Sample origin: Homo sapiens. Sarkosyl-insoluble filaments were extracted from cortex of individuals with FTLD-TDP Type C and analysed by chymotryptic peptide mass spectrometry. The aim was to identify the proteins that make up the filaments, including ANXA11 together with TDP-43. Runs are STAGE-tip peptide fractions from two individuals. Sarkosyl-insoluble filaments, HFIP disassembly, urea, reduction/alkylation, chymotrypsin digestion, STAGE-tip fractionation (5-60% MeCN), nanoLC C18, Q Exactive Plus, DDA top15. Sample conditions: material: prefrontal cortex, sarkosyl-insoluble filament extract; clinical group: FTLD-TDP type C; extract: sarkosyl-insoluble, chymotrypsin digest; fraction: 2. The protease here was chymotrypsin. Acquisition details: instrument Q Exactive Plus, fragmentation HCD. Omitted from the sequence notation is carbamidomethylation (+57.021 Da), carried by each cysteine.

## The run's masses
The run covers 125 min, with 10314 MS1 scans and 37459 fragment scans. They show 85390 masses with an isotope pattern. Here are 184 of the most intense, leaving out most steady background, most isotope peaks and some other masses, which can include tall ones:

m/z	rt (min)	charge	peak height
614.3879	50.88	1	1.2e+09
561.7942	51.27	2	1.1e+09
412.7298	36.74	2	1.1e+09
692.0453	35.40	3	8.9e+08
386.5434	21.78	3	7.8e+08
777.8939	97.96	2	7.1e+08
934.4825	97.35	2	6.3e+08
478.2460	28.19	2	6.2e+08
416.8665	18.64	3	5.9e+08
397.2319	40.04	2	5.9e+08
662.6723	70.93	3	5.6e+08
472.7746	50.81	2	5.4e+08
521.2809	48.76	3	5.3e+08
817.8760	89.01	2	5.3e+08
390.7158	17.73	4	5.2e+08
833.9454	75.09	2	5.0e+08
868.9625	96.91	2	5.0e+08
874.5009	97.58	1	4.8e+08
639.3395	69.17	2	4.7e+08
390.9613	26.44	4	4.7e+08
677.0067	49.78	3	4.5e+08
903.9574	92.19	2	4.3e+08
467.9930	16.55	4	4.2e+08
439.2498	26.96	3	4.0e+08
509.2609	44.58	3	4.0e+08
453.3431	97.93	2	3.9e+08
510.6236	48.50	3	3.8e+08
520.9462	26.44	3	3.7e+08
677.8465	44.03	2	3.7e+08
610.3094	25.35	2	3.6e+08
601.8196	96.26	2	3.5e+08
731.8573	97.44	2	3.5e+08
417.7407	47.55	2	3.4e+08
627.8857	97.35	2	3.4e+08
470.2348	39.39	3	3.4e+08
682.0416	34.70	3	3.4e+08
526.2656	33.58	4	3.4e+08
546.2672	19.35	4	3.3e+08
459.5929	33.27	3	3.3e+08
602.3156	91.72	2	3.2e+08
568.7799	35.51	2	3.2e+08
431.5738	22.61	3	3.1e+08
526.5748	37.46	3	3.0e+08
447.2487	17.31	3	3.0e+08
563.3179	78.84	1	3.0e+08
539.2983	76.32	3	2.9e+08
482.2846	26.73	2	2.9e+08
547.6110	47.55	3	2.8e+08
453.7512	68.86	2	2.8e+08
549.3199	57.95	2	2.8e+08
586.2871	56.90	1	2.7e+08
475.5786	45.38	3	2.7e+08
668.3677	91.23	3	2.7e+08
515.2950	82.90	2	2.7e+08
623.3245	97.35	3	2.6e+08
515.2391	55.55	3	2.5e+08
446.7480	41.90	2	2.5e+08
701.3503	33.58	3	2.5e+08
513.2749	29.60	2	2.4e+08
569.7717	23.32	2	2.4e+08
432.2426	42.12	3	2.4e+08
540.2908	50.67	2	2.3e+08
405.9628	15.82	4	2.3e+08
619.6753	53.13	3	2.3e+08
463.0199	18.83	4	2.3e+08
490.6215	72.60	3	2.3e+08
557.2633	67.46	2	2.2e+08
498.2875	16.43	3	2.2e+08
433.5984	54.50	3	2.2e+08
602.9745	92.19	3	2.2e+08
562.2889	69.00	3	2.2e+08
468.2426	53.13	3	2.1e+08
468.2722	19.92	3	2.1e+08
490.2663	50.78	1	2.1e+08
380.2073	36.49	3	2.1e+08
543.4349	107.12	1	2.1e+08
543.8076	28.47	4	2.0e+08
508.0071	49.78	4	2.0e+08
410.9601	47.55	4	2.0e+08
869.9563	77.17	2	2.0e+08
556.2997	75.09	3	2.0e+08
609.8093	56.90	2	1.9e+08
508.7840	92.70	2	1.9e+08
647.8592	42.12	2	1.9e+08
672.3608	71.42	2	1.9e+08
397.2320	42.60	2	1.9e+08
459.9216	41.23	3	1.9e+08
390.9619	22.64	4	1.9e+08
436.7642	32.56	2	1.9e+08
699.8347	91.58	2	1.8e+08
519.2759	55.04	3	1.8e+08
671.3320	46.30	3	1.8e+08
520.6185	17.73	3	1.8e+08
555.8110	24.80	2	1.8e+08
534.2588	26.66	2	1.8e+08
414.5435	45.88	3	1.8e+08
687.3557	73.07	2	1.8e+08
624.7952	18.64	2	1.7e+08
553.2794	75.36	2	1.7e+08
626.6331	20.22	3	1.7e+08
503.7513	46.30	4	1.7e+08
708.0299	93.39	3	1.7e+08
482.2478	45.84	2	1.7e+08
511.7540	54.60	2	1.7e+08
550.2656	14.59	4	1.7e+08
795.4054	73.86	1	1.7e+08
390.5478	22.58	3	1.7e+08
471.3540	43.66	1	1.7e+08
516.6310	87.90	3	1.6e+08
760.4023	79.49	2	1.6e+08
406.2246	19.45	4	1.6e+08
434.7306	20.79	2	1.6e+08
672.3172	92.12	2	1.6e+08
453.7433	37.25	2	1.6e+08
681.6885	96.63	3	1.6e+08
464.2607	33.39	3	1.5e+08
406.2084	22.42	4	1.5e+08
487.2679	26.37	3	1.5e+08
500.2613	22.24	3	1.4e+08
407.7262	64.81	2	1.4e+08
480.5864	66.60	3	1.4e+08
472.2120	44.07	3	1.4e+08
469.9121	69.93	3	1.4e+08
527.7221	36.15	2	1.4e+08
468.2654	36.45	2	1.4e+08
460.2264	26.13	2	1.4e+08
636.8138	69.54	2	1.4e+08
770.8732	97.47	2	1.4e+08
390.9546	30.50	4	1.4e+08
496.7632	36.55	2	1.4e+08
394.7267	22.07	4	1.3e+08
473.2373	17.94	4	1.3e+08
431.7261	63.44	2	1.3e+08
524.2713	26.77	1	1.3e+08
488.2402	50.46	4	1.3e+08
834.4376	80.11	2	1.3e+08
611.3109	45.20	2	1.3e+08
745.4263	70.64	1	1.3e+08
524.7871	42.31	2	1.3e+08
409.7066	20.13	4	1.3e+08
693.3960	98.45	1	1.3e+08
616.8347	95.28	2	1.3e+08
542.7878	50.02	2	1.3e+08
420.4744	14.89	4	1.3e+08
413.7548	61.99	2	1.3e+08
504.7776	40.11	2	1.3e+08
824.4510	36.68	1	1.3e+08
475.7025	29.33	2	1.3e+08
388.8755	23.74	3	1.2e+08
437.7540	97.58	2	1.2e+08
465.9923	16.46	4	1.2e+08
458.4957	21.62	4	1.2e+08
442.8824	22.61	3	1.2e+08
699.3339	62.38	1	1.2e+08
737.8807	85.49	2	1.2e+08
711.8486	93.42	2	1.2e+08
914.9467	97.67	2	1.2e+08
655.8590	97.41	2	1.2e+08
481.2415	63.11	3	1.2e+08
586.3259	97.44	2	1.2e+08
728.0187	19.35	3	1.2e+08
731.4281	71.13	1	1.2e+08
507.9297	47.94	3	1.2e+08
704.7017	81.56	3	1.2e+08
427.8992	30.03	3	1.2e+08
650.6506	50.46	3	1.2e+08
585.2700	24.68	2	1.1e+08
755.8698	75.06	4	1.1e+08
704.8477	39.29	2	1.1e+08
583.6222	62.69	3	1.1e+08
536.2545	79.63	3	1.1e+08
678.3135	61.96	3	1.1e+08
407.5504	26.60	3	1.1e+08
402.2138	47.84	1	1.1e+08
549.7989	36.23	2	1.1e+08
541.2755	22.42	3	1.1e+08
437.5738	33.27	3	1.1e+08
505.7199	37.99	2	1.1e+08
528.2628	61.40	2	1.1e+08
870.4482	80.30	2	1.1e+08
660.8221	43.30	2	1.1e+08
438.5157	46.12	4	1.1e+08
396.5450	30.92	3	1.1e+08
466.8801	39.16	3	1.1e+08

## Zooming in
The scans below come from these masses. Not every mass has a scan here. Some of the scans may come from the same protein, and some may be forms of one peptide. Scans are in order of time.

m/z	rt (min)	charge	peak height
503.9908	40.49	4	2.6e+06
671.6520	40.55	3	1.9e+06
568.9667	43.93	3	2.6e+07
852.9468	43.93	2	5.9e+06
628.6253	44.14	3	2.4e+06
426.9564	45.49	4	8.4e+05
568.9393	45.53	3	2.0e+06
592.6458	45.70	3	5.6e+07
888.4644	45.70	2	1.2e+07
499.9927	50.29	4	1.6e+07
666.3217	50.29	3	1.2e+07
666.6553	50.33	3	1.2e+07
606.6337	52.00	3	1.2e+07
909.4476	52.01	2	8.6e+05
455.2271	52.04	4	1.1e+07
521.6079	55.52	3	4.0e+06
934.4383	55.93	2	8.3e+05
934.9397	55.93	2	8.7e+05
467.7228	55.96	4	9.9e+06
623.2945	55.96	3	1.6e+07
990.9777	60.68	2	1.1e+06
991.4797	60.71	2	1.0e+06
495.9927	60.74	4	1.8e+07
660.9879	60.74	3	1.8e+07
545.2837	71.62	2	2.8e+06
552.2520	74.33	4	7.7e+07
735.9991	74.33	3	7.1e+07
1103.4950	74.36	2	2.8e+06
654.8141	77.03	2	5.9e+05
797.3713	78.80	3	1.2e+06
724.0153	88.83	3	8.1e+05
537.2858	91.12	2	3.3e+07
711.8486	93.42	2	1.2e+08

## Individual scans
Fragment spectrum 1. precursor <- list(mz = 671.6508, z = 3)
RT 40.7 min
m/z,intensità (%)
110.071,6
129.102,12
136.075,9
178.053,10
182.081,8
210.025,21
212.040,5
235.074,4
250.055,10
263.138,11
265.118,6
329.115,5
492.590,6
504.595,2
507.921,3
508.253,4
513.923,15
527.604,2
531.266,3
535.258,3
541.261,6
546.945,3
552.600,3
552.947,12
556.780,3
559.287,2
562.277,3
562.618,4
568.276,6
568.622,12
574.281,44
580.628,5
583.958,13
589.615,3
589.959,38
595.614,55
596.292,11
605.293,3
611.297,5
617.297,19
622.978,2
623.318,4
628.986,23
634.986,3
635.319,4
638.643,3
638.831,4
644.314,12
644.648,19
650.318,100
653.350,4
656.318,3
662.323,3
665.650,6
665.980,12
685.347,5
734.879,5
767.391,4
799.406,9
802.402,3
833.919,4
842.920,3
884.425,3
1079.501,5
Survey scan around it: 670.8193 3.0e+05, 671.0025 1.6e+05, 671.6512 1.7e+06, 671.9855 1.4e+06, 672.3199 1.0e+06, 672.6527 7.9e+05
Peptide: LDERTPRLM[+15.9949]PDKESM[+15.9949]Y
Chance of being right: 90%
Also possible: none
Protein: Ganglioside-induced differentiation-associated protein 1 (GDAP1, Q8TB36)
Annotation:
- y1, 182.08
- y2, 329.12
- y13+++, 552.60
- y14+++, 595.61
- b12++, 734.88
- b13++, 799.41
- b14++, 842.92
- y2-CH4SO, 265.12
- b11-NH3++, 662.32
- b14-H2O++, 833.92
- precursor-CH4SO+++, 650.32
- precursor-H2O+++, 665.65
- precursor-NH3+++, 665.98
- imm. Y, 136.08

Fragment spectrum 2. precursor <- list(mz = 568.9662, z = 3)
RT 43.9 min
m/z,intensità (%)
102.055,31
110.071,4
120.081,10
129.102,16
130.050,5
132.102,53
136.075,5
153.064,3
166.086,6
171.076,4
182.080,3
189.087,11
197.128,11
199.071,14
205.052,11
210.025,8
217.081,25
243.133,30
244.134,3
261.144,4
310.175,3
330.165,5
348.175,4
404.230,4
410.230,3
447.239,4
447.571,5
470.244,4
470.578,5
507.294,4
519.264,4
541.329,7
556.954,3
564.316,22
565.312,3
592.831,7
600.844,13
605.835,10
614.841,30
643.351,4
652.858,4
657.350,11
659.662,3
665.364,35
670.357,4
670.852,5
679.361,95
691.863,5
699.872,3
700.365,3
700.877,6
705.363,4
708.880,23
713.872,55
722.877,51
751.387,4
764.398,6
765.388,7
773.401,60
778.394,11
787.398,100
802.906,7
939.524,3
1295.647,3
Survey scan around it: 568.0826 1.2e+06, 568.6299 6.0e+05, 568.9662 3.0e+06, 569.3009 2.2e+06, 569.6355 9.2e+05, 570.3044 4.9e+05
Peptide: TTRIRSQIGNTESEL
Chance of being right: 90%
Also possible: none
Protein: Ganglioside-induced differentiation-associated protein 1 (GDAP1, Q8TB36)
Annotation:
- y1, 132.10
- y2, 261.14
- y3, 348.18
- b9++, 507.29
- b10++, 564.32
- b11++, 614.84
- b12++, 679.36
- b13++, 722.88
- b14++, 787.40
- y2-H2O, 243.13
- y3-H2O, 330.17
- b11-H2O++, 605.84
- b12-H2O++, 670.36
- b12-NH3++, 670.85
- b13-H2O++, 713.87
- b14-H2O++, 778.39
- internal-ES-CO, 189.09
- internal-ES-H2O, 199.07
- internal-ES, 217.08
- imm. E, 102.06

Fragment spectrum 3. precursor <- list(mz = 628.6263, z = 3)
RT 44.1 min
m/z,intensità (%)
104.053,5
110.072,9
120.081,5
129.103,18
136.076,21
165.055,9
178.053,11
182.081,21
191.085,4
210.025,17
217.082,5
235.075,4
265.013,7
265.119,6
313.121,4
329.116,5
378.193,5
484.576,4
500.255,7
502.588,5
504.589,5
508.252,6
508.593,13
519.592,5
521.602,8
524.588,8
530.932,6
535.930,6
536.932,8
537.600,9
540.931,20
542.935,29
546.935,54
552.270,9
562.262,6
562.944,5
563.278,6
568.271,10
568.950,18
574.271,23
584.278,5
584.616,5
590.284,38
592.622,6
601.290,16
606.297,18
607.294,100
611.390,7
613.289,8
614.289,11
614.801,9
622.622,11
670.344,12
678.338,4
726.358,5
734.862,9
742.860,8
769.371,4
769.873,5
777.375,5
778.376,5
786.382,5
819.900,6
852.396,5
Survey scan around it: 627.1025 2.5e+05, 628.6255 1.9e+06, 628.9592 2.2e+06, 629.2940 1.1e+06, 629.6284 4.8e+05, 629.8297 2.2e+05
Relative to scan 1, this peptide measures about 129.07 Da lighter. Shared peaks include scan 1's y1 and y2. Shifted by that mass, divided by the ion's charge: scan 1's b12++ to 670.34 (b11++ here), b13++ to 734.86 (b12++ here), b14++ to 778.38 (b13++ here).
Peptide: DERTPRLMPDKESM[+15.9949]Y
Chance of being right: 60%
Also possible: DERTPRLM[+15.9949]PDKESMY (35%)
Protein: Ganglioside-induced differentiation-associated protein 1 (GDAP1, Q8TB36)
Annotation for the leading candidate:
- y1, 182.08
- y2, 329.12
- y14+++, 590.28
- b6++, 378.19
- b8++, 500.26
- b10++, 606.30
- b11++, 670.34
- b12++, 734.86
- b13++, 778.38
- y2-CH4SO, 265.12
- b12-NH3++, 726.36
- b13-H2O++, 769.37
- b13-NH3++, 769.87
- a2, 217.08
- precursor-CH4SO+++, 607.29
- precursor-H2O+++, 622.62
- imm. M, 104.05
- imm. Y, 136.08

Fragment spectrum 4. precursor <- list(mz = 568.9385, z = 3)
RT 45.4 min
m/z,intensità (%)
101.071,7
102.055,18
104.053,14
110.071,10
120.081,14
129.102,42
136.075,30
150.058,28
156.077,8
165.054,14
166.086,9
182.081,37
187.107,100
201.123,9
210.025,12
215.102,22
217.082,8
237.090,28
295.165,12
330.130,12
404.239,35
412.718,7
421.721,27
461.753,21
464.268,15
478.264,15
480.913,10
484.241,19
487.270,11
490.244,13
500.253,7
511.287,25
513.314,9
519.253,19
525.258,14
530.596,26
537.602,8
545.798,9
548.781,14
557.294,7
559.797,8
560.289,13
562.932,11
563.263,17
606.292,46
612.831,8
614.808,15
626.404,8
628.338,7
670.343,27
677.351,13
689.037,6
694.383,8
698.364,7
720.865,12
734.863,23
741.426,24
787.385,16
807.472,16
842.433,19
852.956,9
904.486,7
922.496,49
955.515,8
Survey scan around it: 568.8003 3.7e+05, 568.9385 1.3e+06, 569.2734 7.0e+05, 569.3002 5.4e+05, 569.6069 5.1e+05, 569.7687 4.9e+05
Peptide: DERTPRLMPDKESM
Chance of being right: 90%
Also possible: none
Protein: Ganglioside-induced differentiation-associated protein 1 (GDAP1, Q8TB36)
Annotation:
- y1, 150.06
- y2, 237.09
- y13+++, 530.60
- b8++, 500.25
- b9++, 548.78
- b10++, 606.29
- b11++, 670.34
- b12++, 734.86
- a2, 217.08
- precursor-H2O+++, 562.93
- precursor-NH3+++, 563.26
- imm. E, 102.06
- imm. M, 104.05

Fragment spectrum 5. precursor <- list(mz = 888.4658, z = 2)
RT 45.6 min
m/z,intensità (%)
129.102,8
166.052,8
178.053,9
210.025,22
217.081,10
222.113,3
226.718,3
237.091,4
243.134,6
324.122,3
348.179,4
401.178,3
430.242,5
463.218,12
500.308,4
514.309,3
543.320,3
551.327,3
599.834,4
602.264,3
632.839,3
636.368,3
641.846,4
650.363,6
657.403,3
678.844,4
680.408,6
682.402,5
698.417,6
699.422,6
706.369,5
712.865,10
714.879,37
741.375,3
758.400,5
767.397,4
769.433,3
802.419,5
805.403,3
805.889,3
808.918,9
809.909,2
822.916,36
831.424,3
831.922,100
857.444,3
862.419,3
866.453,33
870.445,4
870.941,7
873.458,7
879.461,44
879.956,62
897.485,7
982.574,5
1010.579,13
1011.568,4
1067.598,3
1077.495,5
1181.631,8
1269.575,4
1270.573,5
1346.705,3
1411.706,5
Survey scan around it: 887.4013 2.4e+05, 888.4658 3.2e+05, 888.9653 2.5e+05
Compared with scan 2, the neutral mass is about 71.04 Da heavier. Recurring here: scan 2's y3. Moved by the same mass, divided by the ion's charge: scan 2's b10++ to 599.83 (b11++ here), b11++ to 650.36 (b12++ here), b12++ to 714.88 (b13++ here), b13++ to 758.40 (b14++ here), b14++ to 822.92 (b15++ here).
Peptide: ATTRIRSQIGNTESEL
Chance of being right: 99%
Also possible: none
Protein: Ganglioside-induced differentiation-associated protein 1 (GDAP1, Q8TB36)
Annotation:
- y3, 348.18
- y8, 862.42
- y10, 1077.50
- y12, 1346.71
- y14++, 802.42
- b4, 430.24
- b5, 543.32
- b6, 699.42
- b9++, 514.31
- b11++, 599.83
- b12++, 650.36
- b13++, 714.88
- b14++, 758.40
- b15++, 822.92
- y2-H2O, 243.13
- b6-NH3, 682.40
- b7-NH3, 769.43
- b8-NH3, 897.49
- b9-NH3, 1010.58
- b10-NH3, 1067.60
- b11-NH3, 1181.63
- b12-NH3++, 641.85
- b13-NH3, 1411.71
- b13-NH3++, 706.37
- precursor-H2O++, 879.46
- precursor-NH3++, 879.96
- internal-ES, 217.08

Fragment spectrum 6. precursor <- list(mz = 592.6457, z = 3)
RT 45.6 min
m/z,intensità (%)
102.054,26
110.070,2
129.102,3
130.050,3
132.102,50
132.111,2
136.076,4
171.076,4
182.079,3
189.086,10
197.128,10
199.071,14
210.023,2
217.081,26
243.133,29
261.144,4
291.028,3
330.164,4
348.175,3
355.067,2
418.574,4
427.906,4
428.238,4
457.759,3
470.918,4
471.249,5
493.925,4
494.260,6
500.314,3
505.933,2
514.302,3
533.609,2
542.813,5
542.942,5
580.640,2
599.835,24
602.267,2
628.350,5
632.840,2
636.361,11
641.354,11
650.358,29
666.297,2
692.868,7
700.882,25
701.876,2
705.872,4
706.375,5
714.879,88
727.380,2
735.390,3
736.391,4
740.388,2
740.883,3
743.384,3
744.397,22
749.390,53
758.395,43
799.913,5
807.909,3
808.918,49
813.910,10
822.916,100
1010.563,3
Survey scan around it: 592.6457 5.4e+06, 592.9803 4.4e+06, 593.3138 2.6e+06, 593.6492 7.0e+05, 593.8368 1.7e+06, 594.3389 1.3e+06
The same neutral mass as scan 5, at another charge and at about the same time. Recurring here: scan 5's b9++, b11++, b12++, b13++, b14++, b15++ and y3.
Peptide: ATTRIRSQIGNTESEL
Chance of being right: 99%
Also possible: none
Protein: Ganglioside-induced differentiation-associated protein 1 (GDAP1, Q8TB36)
Annotation:
- y1, 132.10
- y2, 261.14
- y3, 348.18
- b8++, 457.76
- b9++, 514.30
- b10++, 542.81
- b11++, 599.84
- b12++, 650.36
- b13++, 714.88
- b14++, 758.40
- b15++, 822.92
- y2-H2O, 243.13
- y3-H2O, 330.16
- y13-NH3++, 743.38
- b9-NH3, 1010.56
- b12-H2O++, 641.35
- b13-H2O++, 705.87
- b14-H2O++, 749.39
- b15-H2O++, 813.91
- internal-ES-CO, 189.09
- internal-ES-H2O, 199.07
- internal-ES, 217.08
- imm. E, 102.05
- b13-H2O++ 13C, 706.38

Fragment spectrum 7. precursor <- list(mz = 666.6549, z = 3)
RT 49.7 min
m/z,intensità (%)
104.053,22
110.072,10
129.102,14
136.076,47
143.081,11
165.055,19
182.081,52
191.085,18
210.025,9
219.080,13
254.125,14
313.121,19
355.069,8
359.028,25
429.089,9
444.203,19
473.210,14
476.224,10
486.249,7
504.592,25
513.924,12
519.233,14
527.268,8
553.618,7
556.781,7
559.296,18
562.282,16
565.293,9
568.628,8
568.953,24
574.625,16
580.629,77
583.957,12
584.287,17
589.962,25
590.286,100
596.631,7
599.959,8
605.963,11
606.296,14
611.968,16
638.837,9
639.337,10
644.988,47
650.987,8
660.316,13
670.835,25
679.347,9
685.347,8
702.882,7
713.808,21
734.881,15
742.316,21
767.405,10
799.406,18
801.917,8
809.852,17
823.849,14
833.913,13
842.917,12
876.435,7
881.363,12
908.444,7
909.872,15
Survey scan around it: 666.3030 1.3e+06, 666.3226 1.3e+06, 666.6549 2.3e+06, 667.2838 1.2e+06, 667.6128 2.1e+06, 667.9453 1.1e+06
Peptide: LDERTPRLM[+15.9949]PDKESMY isolated at M+1
Chance of being right: 90%
Also possible: none
Protein: Ganglioside-induced differentiation-associated protein 1 (GDAP1, Q8TB36)
Annotation:
- y1, 182.08
- y2, 313.12
- y14+++, 590.29
- b11++, 670.84
- b12++, 734.88
- b13++, 799.41
- b14++, 842.92
- b15++, 908.44
- b14-H2O++, 833.91
- precursor-CH4SO+++, 644.99
- precursor-H2O+++, 660.32
- internal-LM[+15.9949]PD, 473.21
- imm. M, 104.05
- imm. Y, 136.08

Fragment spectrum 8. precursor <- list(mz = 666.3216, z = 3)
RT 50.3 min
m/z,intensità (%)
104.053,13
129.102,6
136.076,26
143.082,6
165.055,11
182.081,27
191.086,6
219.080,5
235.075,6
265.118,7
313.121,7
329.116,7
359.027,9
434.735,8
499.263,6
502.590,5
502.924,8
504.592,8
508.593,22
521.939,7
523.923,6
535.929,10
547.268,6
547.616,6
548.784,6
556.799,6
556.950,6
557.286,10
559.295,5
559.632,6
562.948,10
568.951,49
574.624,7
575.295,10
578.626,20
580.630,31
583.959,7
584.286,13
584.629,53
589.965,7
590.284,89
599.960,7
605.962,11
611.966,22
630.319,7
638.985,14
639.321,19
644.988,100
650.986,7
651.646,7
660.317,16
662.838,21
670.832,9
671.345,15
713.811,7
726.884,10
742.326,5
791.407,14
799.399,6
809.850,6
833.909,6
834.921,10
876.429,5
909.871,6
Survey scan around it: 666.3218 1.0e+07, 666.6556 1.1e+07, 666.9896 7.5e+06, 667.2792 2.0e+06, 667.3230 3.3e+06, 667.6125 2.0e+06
Relative to scan 1, the neutral mass is about 15.99 Da lighter. The peaks in common include scan 1's y1 and y2. Shifted by that mass, divided by the ion's charge: that scan's b12++ to 726.88, b13++ to 791.41, b14++ to 834.92, y13+++ to 547.27, y14+++ to 590.28.
Peptide: LDERTPRLMPDKESM[+15.9949]Y
Chance of being right: 90%
Also possible: none
Protein: Ganglioside-induced differentiation-associated protein 1 (GDAP1, Q8TB36)
Annotation:
- y1, 182.08
- y2, 329.12
- y13+++, 547.27
- y14+++, 590.28
- b7++, 434.74
- b9++, 556.80
- b11++, 662.84
- b12++, 726.88
- b13++, 791.41
- b14++, 834.92
- y2-CH4SO, 265.12
- precursor-CH4SO+++, 644.99
- precursor-H2O+++, 660.32
- imm. M, 104.05
- imm. Y, 136.08

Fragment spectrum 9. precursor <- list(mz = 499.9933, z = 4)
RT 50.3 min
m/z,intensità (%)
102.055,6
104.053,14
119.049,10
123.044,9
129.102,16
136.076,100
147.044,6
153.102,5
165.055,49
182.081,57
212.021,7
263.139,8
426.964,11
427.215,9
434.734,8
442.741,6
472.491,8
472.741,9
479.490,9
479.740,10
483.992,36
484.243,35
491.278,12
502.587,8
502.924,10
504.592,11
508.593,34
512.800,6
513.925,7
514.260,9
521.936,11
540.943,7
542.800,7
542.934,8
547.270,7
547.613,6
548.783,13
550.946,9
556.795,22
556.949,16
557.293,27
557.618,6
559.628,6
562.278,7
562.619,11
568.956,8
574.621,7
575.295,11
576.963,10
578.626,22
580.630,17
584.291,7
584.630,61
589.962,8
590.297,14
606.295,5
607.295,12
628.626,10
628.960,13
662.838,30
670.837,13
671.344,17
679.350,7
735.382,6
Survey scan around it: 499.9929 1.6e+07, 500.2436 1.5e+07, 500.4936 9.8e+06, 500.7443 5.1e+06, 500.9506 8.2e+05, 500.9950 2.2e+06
The same neutral mass as scan 8, in a different charge state and at about the same time. Shared peaks include that scan's b7++, b9++, b11++, y1 and y13+++.
Peptide: LDERTPRLMPDKESM[+15.9949]Y
Chance of being right: 85%
Also possible: LDERTPRLM[+15.9949]PDKESMY (10%)
Protein: Ganglioside-induced differentiation-associated protein 1 (GDAP1, Q8TB36)
Annotation for the leading candidate:
- y1, 182.08
- y13+++, 547.27
- y15+++, 628.63
- b4, 514.26
- b7++, 434.73
- b8++, 491.28
- b9++, 556.80
- b11++, 662.84
- b14+++, 556.95
- precursor-CH4SO++++, 483.99
- imm. E, 102.06
- imm. M, 104.05
- imm. Y, 136.08
- precursor-CH4SO++++ 13C, 484.24
- b9++ 13C, 557.29
- y15+++ 13C, 628.96

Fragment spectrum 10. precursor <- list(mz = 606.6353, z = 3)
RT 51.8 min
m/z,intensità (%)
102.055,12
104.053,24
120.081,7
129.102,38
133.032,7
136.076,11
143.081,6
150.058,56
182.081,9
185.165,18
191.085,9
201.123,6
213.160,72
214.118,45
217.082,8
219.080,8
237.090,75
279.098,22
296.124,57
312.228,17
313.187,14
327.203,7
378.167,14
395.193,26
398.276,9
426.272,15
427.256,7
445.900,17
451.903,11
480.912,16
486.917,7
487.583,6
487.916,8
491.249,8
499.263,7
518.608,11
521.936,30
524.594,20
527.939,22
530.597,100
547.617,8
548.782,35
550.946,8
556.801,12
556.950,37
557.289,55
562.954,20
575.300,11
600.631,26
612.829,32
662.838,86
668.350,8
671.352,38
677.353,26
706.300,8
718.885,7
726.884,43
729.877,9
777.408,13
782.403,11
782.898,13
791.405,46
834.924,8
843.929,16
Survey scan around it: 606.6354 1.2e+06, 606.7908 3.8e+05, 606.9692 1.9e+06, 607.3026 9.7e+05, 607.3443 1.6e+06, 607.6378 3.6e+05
Relative to scan 4, the neutral mass is about 113.09 Da heavier. The peaks in common include scan 4's y1, y2 and y13+++. Shifted by that mass, divided by the ion's charge: that scan's b8++ to 556.80 (b9++ here), b10++ to 662.84 (b11++ here), b11++ to 726.88 (b12++ here), b12++ to 791.41 (b13++ here).
Peptide: LDERTPRLMPDKESM
Chance of being right: 90%
Also possible: none
Protein: Ganglioside-induced differentiation-associated protein 1 (GDAP1, Q8TB36)
Annotation:
- y1, 150.06
- y2, 237.09
- y12+++, 487.58
- y13+++, 530.60
- b9++, 556.80
- b11++, 662.84
- b12++, 726.88
- b13++, 791.41
- b14++, 834.92
- y2-H2O, 219.08
- y5-H2O++, 296.12
- b13-H2O++, 782.40
- b13-NH3++, 782.90
- a2, 201.12
- precursor-H2O+++, 600.63
- imm. E, 102.06
- imm. M, 104.05
- y12+++ 13C, 487.92

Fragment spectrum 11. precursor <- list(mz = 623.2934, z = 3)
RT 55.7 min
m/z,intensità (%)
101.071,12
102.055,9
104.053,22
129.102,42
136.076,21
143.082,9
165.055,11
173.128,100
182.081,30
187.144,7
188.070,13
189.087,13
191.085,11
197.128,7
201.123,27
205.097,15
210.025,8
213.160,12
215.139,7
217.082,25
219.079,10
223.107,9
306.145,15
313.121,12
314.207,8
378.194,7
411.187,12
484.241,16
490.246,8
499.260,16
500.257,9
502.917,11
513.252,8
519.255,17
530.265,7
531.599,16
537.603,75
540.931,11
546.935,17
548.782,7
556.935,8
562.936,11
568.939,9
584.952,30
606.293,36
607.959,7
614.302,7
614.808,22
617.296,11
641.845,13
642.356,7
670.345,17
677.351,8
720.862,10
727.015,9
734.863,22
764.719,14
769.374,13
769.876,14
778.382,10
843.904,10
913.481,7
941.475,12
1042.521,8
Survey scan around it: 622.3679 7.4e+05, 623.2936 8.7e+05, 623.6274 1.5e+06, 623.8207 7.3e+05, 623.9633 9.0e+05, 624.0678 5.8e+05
Against scan 4, this peptide measures about 163.06 Da heavier. Recurring here: that scan's b8++, b9++, b10++, b11++ and b12++. Shifted by that mass, divided by the ion's charge: that scan's y1 to 313.12 (y2 here), y13+++ to 584.95 (y14+++ here).
Peptide: DERTPRLMPDKESMY
Chance of being right: 99%
Also possible: none
Protein: Ganglioside-induced differentiation-associated protein 1 (GDAP1, Q8TB36)
Annotation:
- y1, 182.08
- y2, 313.12
- y14+++, 584.95
- b6++, 378.19
- b8++, 500.26
- b9++, 548.78
- b10++, 606.29
- b11++, 670.35
- b12++, 734.86
- b13++, 778.38
- b14++, 843.90
- b13-H2O++, 769.37
- a2, 217.08
- precursor-H2O+++, 617.30
- imm. E, 102.06
- imm. M, 104.05
- imm. Y, 136.08
- b13-H2O++ 13C, 769.88

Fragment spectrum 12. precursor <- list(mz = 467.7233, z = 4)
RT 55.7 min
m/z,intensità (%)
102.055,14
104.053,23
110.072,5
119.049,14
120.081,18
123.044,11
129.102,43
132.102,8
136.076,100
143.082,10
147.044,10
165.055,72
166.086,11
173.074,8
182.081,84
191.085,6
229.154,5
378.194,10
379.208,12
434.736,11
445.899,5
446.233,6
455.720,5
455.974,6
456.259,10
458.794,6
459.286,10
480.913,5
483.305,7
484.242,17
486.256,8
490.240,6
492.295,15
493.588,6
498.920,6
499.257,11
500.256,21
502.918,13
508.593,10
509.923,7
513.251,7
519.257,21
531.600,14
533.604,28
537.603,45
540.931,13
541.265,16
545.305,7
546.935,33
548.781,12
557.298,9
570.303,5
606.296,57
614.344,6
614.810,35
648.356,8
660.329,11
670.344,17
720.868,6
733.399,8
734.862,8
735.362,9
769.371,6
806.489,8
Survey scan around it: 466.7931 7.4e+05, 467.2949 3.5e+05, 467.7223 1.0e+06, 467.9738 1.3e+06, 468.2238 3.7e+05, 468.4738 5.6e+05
Same neutral mass as scan 11, in a different charge state and at about the same time. The peaks in common include that scan's b6++, b8++, b9++, b10++, b11++, b12++ and y1.
Peptide: DERTPRLMPDKESMY
Chance of being right: 99%
Also possible: none
Protein: Ganglioside-induced differentiation-associated protein 1 (GDAP1, Q8TB36)
Annotation:
- y1, 182.08
- b6++, 378.19
- b7++, 434.74
- b8++, 500.26
- b9++, 548.78
- b10++, 606.30
- b11++, 670.34
- b12++, 734.86
- b12+++, 490.24
- b13+++, 519.26
- b13-H2O++, 769.37
- imm. E, 102.06
- imm. M, 104.05
- imm. Y, 136.08
- b12++ 13C, 735.36

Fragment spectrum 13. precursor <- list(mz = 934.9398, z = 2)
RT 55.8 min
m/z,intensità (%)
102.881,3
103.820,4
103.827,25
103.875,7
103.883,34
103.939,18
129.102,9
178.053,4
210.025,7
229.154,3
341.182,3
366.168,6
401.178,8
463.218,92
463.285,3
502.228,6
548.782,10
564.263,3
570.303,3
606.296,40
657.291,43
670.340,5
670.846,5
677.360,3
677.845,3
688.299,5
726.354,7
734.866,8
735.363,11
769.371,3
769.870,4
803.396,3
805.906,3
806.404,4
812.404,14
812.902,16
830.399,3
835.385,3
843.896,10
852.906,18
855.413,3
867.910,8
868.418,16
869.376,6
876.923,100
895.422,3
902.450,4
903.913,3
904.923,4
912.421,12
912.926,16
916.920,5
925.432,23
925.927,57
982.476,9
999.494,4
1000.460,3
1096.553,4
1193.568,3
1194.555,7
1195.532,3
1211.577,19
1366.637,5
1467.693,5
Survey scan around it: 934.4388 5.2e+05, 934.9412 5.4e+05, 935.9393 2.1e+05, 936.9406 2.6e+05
Peptide: DERTPRLMPDKESMY isolated at M+1
Chance of being right: 99%
Also possible: none
Protein: Ganglioside-induced differentiation-associated protein 1 (GDAP1, Q8TB36)
Annotation:
- y5, 657.29
- y7, 869.38
- y11, 1366.64
- y12, 1467.69
- y13++, 812.40
- y14++, 876.92
- b3, 401.18
- b4, 502.23
- b8, 999.49
- b9, 1096.55
- b9++, 548.78
- b10, 1211.58
- b10++, 606.30
- b11++, 670.34
- b12++, 734.87
- b14++, 843.90
- y13-H2O++, 803.40
- y14-H2O++, 867.91
- y14-NH3++, 868.42
- b8-NH3, 982.48
- b10-H2O, 1193.57
- b10-NH3, 1194.56
- b12-NH3++, 726.35
- b13-H2O++, 769.37
- b13-NH3++, 769.87
- b14-NH3++, 835.39
- precursor-H2O++, 925.43
- precursor-NH3++, 925.93
- internal-PDK, 341.18
- internal-PDKESM, 688.30
- b11++ 13C, 670.85
- b12++ 13C, 735.36
- y13++ 13C, 812.90

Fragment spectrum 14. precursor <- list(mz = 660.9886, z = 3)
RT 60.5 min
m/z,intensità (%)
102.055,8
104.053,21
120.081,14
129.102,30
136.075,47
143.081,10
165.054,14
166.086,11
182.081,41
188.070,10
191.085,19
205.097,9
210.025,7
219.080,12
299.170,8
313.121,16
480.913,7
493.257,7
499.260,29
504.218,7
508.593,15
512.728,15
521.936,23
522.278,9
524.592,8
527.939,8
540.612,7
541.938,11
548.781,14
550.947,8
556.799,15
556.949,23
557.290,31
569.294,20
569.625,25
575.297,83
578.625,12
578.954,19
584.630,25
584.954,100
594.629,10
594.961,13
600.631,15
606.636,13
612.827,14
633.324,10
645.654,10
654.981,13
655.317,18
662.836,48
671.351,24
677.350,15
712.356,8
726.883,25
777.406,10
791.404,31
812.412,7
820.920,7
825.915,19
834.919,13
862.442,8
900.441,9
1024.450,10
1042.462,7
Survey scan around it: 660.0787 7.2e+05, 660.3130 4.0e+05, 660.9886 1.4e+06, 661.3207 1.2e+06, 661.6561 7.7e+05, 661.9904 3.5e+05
Relative to scan 8, the neutral mass is about 16.00 Da lighter. The peaks in common include that scan's b9++, b11++, b12++, b13++, b14++ and y1. Moved by the same mass, divided by the ion's charge: that scan's y2 to 313.12, y13+++ to 541.94, y14+++ to 584.95.
Peptide: LDERTPRLMPDKESMY
Chance of being right: 99%
Also possible: none
Protein: Ganglioside-induced differentiation-associated protein 1 (GDAP1, Q8TB36)
Annotation:
- y1, 182.08
- y2, 313.12
- y13+++, 541.94
- y14+++, 584.95
- b6, 712.36
- b9++, 556.80
- b11++, 662.84
- b12++, 726.88
- b13++, 791.40
- b14++, 834.92
- b15++, 900.44
- b14-H2O++, 825.92
- precursor-H2O+++, 654.98
- precursor-NH3+++, 655.32
- imm. E, 102.06
- imm. M, 104.05
- imm. Y, 136.08

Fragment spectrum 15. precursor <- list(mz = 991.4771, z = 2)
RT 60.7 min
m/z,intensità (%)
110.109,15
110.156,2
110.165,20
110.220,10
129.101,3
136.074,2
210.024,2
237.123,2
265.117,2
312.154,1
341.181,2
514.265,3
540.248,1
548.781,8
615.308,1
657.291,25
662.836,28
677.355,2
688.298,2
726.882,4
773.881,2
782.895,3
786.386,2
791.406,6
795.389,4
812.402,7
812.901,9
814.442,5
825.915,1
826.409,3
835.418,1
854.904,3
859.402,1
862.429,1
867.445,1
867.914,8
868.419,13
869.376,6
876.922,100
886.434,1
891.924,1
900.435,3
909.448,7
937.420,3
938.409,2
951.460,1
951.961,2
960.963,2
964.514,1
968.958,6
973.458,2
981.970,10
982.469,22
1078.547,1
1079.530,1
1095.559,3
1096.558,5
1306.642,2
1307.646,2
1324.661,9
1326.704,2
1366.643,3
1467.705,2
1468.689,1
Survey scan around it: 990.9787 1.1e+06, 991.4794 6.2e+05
Peptide: LDERTPRLMPDKESMY isolated at M+1
Chance of being right: 99%
Also possible: none
Protein: Ganglioside-induced differentiation-associated protein 1 (GDAP1, Q8TB36)
Annotation:
- y5, 657.29
- y7, 869.38
- y11, 1366.64
- y12, 1467.71
- y13++, 812.40
- y14++, 876.92
- b4, 514.27
- b5, 615.31
- b11, 1324.66
- b11++, 662.84
- b12++, 726.88
- b13++, 791.41
- b15++, 900.44
- y14-H2O++, 867.91
- y14-NH3++, 868.42
- b8-NH3, 964.51
- b9-NH3, 1095.56
- b11-H2O, 1306.64
- b11-NH3, 1307.65
- b13-NH3++, 782.90
- b14-H2O++, 825.92
- b14-NH3++, 826.41
- b15-NH3++, 891.92
- precursor-H2O++, 981.97
- precursor-NH3++, 982.47
- internal-PDK, 341.18
- internal-PDKESM, 688.30
- imm. Y, 136.07
- y13++ 13C, 812.90
- b9-NH3 13C, 1096.56

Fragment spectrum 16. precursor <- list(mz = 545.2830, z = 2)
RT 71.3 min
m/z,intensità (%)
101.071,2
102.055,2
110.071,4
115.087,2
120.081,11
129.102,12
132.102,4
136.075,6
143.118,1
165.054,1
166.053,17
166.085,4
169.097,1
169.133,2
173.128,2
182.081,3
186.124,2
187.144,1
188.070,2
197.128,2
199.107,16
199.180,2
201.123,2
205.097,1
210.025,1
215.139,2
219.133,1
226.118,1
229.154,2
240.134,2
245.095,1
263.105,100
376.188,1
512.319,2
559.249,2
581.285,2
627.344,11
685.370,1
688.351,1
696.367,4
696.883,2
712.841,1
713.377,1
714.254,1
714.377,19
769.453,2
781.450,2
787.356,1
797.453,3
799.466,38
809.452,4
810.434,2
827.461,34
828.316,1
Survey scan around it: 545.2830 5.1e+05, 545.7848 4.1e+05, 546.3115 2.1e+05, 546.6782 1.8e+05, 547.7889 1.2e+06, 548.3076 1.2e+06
Peptide: RELLDSLPM[+15.9949]
Chance of being right: 99%
Also possible: none
Protein: Ganglioside-induced differentiation-associated protein 1 (GDAP1, Q8TB36)
Annotation:
- y1, 166.05
- y2, 263.11
- y3, 376.19
- b4, 512.32
- b5, 627.34
- b6, 714.38
- b7, 827.46
- y2-CH4SO, 199.11
- y2-H2O, 245.10
- b6-H2O, 696.37
- b7-H2O, 809.45
- b7-NH3, 810.43
- a7, 799.47
- internal-SL-CO, 173.13
- internal-SL, 201.12
- imm. E, 102.06

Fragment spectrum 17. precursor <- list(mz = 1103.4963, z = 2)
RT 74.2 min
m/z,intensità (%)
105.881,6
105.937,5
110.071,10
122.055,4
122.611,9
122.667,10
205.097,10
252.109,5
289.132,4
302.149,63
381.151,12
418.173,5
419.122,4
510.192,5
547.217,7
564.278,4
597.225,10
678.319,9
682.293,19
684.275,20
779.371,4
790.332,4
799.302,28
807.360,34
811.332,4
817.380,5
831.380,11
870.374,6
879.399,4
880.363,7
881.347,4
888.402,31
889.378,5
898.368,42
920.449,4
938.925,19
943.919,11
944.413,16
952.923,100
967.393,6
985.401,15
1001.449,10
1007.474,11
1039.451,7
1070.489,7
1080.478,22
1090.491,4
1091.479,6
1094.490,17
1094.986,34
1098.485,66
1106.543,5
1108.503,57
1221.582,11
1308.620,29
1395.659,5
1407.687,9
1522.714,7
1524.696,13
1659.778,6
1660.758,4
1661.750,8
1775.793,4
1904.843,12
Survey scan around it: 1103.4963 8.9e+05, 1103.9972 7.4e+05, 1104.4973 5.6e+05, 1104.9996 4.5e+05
Peptide: KCEEHDVSLPLSEHNEPW
Chance of being right: 99%
Also possible: none
Protein: Ganglioside-induced differentiation-associated protein 1 (GDAP1, Q8TB36)
Annotation:
- y1, 205.10
- y2, 302.15
- y5, 682.29
- y6, 811.33
- y9, 1108.50
- y10, 1221.58
- y12, 1407.69
- y13, 1522.71
- y14, 1659.78
- y17++, 1039.45
- b2, 289.13
- b3, 418.17
- b4, 547.22
- b5, 684.28
- b6, 799.30
- b7, 898.37
- b8, 985.40
- b9, 1098.49
- b11, 1308.62
- b12, 1395.66
- b13, 1524.70
- b14, 1661.75
- b14++, 831.38
- b15, 1775.79
- b15++, 888.40
- b16, 1904.84
- b16++, 952.92
- b17++, 1001.45
- y9-H2O, 1090.49
- y9-NH3, 1091.48
- b7-H2O, 880.36
- b7-NH3, 881.35
- b8-H2O, 967.39
- b9-H2O, 1080.48
- b15-H2O++, 879.40
- b16-H2O++, 943.92
- b16-NH3++, 944.41
- a7, 870.37
- a9, 1070.49
- precursor-H2O++, 1094.49
- precursor-NH3++, 1094.99
- internal-HN, 252.11
- internal-EHN, 381.15
- internal-CEE, 419.12
- internal-EHNE, 510.19
- internal-PLSEH, 564.28
- internal-PLSEHN, 678.32
- imm. H, 110.07

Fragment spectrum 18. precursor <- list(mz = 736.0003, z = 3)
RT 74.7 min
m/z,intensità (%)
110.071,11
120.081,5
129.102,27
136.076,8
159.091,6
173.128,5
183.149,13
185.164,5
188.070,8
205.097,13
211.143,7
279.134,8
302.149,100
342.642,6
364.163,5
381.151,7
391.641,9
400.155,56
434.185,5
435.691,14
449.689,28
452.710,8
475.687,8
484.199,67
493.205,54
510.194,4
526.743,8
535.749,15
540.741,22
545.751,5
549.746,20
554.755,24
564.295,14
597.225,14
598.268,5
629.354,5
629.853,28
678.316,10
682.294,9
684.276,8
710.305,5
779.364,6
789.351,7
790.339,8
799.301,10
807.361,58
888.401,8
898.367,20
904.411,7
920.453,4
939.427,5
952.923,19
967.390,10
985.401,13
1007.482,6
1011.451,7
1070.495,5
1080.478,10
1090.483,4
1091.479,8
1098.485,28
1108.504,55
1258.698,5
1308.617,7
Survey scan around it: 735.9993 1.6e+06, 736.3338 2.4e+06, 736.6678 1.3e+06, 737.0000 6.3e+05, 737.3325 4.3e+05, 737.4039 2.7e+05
The same neutral mass as scan 17, at another charge and at about the same time. Recurring here: scan 17's b9, b11, b15++, b16++, y1, y2, y5 and y9.
Peptide: KCEEHDVSLPLSEHNEPW
Chance of being right: 99%
Also possible: none
Protein: Ganglioside-induced differentiation-associated protein 1 (GDAP1, Q8TB36)
Annotation:
- y1, 205.10
- y2, 302.15
- y5, 682.29
- y8, 1011.45
- y9, 1108.50
- y9++, 554.76
- b5, 684.28
- b5++, 342.64
- b6, 799.30
- b6++, 400.16
- b7, 898.37
- b7++, 449.69
- b8, 985.40
- b8++, 493.21
- b9, 1098.49
- b9++, 549.75
- b10++, 598.27
- b11, 1308.62
- b15++, 888.40
- b16++, 952.92
- y9-H2O, 1090.48
- y9-NH3, 1091.48
- y9-H2O++, 545.75
- b6-NH3++, 391.64
- b8-H2O, 967.39
- b8-H2O++, 484.20
- b9-H2O, 1080.48
- b9-H2O++, 540.74
- a9, 1070.50
- internal-LP-CO, 183.15
- internal-LP, 211.14
- internal-EHN, 381.15
- internal-EHNE, 510.19
- internal-PLSEHN, 678.32
- imm. H, 110.07
- imm. W, 159.09

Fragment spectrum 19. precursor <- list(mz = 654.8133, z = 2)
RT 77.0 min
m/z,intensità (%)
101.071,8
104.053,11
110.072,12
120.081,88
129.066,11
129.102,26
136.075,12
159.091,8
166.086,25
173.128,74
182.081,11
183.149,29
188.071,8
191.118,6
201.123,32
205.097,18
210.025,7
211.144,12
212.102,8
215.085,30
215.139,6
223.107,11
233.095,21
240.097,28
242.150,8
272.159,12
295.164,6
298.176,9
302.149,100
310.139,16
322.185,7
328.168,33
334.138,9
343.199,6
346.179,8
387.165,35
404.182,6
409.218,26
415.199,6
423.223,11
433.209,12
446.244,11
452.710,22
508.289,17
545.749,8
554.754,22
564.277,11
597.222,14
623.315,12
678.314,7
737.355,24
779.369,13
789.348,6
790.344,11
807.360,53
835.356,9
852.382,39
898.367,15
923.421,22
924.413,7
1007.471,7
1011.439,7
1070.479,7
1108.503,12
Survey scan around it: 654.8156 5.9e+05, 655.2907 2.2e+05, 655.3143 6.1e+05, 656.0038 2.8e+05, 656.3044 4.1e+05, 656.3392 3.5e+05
Compared with scan 17, this peptide measures about 897.37 Da lighter. The peaks in common include scan 17's y1, y2 and y9. Moved by the same mass: that scan's b9 to 201.12 (b2 here), b16 to 1007.47 (b9 here).
Peptide: SLPLSEHNEPW
Chance of being right: 99%
Also possible: none
Protein: Ganglioside-induced differentiation-associated protein 1 (GDAP1, Q8TB36)
Annotation:
- y1, 205.10
- y2, 302.15
- y7, 898.37
- y8, 1011.44
- y9, 1108.50
- y9++, 554.75
- b2, 201.12
- b3, 298.18
- b9, 1007.47
- y9-H2O++, 545.75
- a2, 173.13
- internal-PLSEH, 564.28
- internal-PLSEHN, 678.31
- imm. H, 110.07
- imm. W, 159.09

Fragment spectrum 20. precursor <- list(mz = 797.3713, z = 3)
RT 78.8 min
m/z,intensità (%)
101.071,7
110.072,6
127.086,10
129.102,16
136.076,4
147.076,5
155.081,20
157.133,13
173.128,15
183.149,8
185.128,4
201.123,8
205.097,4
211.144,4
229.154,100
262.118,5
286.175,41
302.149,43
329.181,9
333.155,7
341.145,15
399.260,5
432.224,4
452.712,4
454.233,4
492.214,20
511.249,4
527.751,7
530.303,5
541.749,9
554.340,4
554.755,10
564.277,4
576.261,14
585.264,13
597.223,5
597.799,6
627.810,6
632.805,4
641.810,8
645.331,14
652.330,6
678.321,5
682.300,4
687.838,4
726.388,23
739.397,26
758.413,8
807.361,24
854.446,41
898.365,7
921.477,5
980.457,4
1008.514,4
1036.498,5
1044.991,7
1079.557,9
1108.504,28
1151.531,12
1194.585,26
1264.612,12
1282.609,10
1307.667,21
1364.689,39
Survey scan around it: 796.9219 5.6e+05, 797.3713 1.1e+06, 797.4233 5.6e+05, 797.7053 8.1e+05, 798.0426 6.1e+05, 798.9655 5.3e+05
Compared with scan 18, the neutral mass is about 184.11 Da heavier. Shared peaks include scan 18's y1, y2, y9 and y9++. Moved by the same mass, divided by the ion's charge: that scan's b6++ to 492.21 (b8++ here), b7++ to 541.75 (b9++ here), b8++ to 585.26 (b10++ here), b9 to 1282.61 (b11 here), b9++ to 641.81 (b11++ here).
Peptide: ALKCEEHDVSLPLSEHNEPW
Chance of being right: 99%
Also possible: none
Protein: Ganglioside-induced differentiation-associated protein 1 (GDAP1, Q8TB36)
Annotation:
- y1, 205.10
- y2, 302.15
- y7, 898.37
- y9, 1108.50
- y9++, 554.76
- b2, 185.13
- b8++, 492.21
- b9++, 541.75
- b10++, 585.26
- b11, 1282.61
- b11++, 641.81
- b17++, 980.46
- b18++, 1044.99
- b10-H2O++, 576.26
- b11-H2O++, 632.81
- a2, 157.13
- internal-NEP, 341.15
- internal-PLSEH, 564.28
- internal-PLSEHN, 678.32
- imm. H, 110.07

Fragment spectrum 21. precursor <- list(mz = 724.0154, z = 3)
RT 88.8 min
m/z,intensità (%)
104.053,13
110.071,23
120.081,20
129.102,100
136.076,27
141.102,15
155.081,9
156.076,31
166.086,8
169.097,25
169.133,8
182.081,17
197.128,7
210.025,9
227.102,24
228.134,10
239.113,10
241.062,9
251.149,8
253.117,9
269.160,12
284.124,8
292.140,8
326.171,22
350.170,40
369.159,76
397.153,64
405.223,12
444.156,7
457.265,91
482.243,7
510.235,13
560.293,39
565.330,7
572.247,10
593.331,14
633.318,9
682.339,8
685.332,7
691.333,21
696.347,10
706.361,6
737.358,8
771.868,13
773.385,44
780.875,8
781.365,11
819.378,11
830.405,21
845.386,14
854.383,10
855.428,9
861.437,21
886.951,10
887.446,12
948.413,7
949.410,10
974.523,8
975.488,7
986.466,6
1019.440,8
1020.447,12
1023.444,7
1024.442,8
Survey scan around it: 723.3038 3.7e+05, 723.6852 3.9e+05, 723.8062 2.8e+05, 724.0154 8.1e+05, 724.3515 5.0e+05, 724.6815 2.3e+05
Peptide: THGCILHPELTVDSM[+15.9949]IPAY
Chance of being right: 99%
Also possible: none
Protein: Ganglioside-induced differentiation-associated protein 1 (GDAP1, Q8TB36)
Annotation:
- y1, 182.08
- y2, 253.12
- y3, 350.17
- b2, 239.11
- b6, 682.34
- b13++, 737.36
- b14++, 780.88
- b15++, 854.38
- y6-CH4SO, 633.32
- b14-H2O++, 771.87
- b15-H2O++, 845.39
- imm. M, 104.05
- imm. H, 110.07
- imm. Y, 136.08

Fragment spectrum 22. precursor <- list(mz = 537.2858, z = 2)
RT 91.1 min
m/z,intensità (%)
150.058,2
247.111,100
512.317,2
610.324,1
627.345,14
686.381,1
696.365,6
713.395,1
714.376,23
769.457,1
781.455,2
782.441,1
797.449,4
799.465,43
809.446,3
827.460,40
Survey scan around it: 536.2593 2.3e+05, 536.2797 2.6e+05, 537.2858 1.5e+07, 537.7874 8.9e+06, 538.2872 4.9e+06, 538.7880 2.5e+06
Relative to scan 16, the neutral mass is about 15.99 Da lighter. Shared peaks include scan 16's b4, b5, b6 and b7. Shifted by that mass: scan 16's y1 to 150.06, y2 to 247.11.
Peptide: RELLDSLPM
Chance of being right: 99%
Also possible: none
Protein: Ganglioside-induced differentiation-associated protein 1 (GDAP1, Q8TB36)
Annotation:
- y1, 150.06
- y2, 247.11
- b4, 512.32
- b5, 627.35
- b6, 714.38
- b7, 827.46
- b6-H2O, 696.37
- b7-H2O, 809.45
- a6, 686.38
- a7, 799.47

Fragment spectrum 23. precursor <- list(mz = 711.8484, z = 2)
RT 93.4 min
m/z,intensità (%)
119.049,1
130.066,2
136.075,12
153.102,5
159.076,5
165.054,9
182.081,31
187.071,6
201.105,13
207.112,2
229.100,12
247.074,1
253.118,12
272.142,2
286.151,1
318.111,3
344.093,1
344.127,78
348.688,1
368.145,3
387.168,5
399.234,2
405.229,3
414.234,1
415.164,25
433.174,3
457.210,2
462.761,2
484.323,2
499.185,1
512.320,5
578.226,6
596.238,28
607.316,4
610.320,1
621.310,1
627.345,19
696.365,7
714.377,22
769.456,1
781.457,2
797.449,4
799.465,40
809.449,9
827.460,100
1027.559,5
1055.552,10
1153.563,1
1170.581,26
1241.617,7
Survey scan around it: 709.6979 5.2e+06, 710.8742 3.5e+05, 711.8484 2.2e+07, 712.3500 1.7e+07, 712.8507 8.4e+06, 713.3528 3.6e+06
Compared with scan 22, the neutral mass is about 349.13 Da heavier. Shared peaks include scan 22's b4, b5, b6 and b7. Moved by the same mass: that scan's y1 to 499.19 (y4 here), y2 to 596.24 (y5 here).
Peptide: RELLDSLPMDAY
Chance of being right: 99%
Also possible: none
Protein: Ganglioside-induced differentiation-associated protein 1 (GDAP1, Q8TB36)
Annotation:
- y1, 182.08
- y2, 253.12
- y3, 368.15
- y4, 499.19
- y5, 596.24
- b2, 286.15
- b3, 399.23
- b4, 512.32
- b5, 627.35
- b6, 714.38
- b7, 827.46
- b7++, 414.23
- b8++, 462.76
- b9, 1055.55
- b10, 1170.58
- b11, 1241.62
- b11++, 621.31
- y5-H2O, 578.23
- b5-NH3, 610.32
- b6-H2O, 696.37
- b6-H2O++, 348.69
- b7-H2O, 809.45
- b7-H2O++, 405.23
- b10-NH3, 1153.56
- a4, 484.32
- a7, 799.47
- a9, 1027.56
- internal-DA-CO, 159.08
- internal-DA, 187.07
- internal-PM-CO, 201.11
- internal-PM, 229.10
- internal-MD, 247.07
- internal-MDA, 318.11
- internal-PMD, 344.13
- internal-PMDA, 415.16
- internal-LPMD, 457.21
- imm. Y, 136.08

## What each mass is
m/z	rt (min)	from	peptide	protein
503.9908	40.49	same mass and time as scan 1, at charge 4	LDERTPRLM[+15.9949]PDKESM[+15.9949]Y	GDAP1
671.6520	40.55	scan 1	LDERTPRLM[+15.9949]PDKESM[+15.9949]Y	GDAP1
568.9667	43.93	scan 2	TTRIRSQIGNTESEL	GDAP1
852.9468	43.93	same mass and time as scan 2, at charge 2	TTRIRSQIGNTESEL	GDAP1
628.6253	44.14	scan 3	DERTPRLMPDKESM[+15.9949]Y (site uncertain)	GDAP1
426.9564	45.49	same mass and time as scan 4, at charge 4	DERTPRLMPDKESM	GDAP1
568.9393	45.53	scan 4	DERTPRLMPDKESM	GDAP1
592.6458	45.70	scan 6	ATTRIRSQIGNTESEL	GDAP1
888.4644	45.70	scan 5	ATTRIRSQIGNTESEL	GDAP1
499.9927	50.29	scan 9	LDERTPRLMPDKESM[+15.9949]Y (site uncertain)	GDAP1
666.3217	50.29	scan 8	LDERTPRLMPDKESM[+15.9949]Y	GDAP1
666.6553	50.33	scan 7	LDERTPRLM[+15.9949]PDKESMY isolated at M+1	GDAP1
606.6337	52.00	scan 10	LDERTPRLMPDKESM	GDAP1
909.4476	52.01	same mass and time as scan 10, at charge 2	LDERTPRLMPDKESM	GDAP1
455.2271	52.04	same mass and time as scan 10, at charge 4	LDERTPRLMPDKESM	GDAP1
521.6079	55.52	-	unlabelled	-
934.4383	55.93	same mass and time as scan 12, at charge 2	DERTPRLMPDKESMY	GDAP1
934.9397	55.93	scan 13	DERTPRLMPDKESMY isolated at M+1	GDAP1
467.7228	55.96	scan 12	DERTPRLMPDKESMY	GDAP1
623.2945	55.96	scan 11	DERTPRLMPDKESMY	GDAP1
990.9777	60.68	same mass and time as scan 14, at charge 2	LDERTPRLMPDKESMY	GDAP1
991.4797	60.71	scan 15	LDERTPRLMPDKESMY isolated at M+1	GDAP1
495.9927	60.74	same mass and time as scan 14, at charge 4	LDERTPRLMPDKESMY	GDAP1
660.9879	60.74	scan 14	LDERTPRLMPDKESMY	GDAP1
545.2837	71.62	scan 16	RELLDSLPM[+15.9949]	GDAP1
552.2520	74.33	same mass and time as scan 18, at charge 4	KCEEHDVSLPLSEHNEPW	GDAP1
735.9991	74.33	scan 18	KCEEHDVSLPLSEHNEPW	GDAP1
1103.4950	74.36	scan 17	KCEEHDVSLPLSEHNEPW	GDAP1
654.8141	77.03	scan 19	SLPLSEHNEPW	GDAP1
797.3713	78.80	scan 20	ALKCEEHDVSLPLSEHNEPW	GDAP1
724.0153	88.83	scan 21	THGCILHPELTVDSM[+15.9949]IPAY	GDAP1
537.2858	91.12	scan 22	RELLDSLPM	GDAP1
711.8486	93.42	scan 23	RELLDSLPMDAY	GDAP1

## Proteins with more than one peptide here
- Scans 1, 2, 3, 4, 5, 6, 7, 8, 9, 10, 11, 12, 13, 14, 15, 16, 17, 18, 19, 20, 21, 22 and 23: 12 peptides of Ganglioside-induced differentiation-associated protein 1 (GDAP1, Q8TB36). These scans cover residues 48-67, 102-117 and 125-171 of its 358 residues.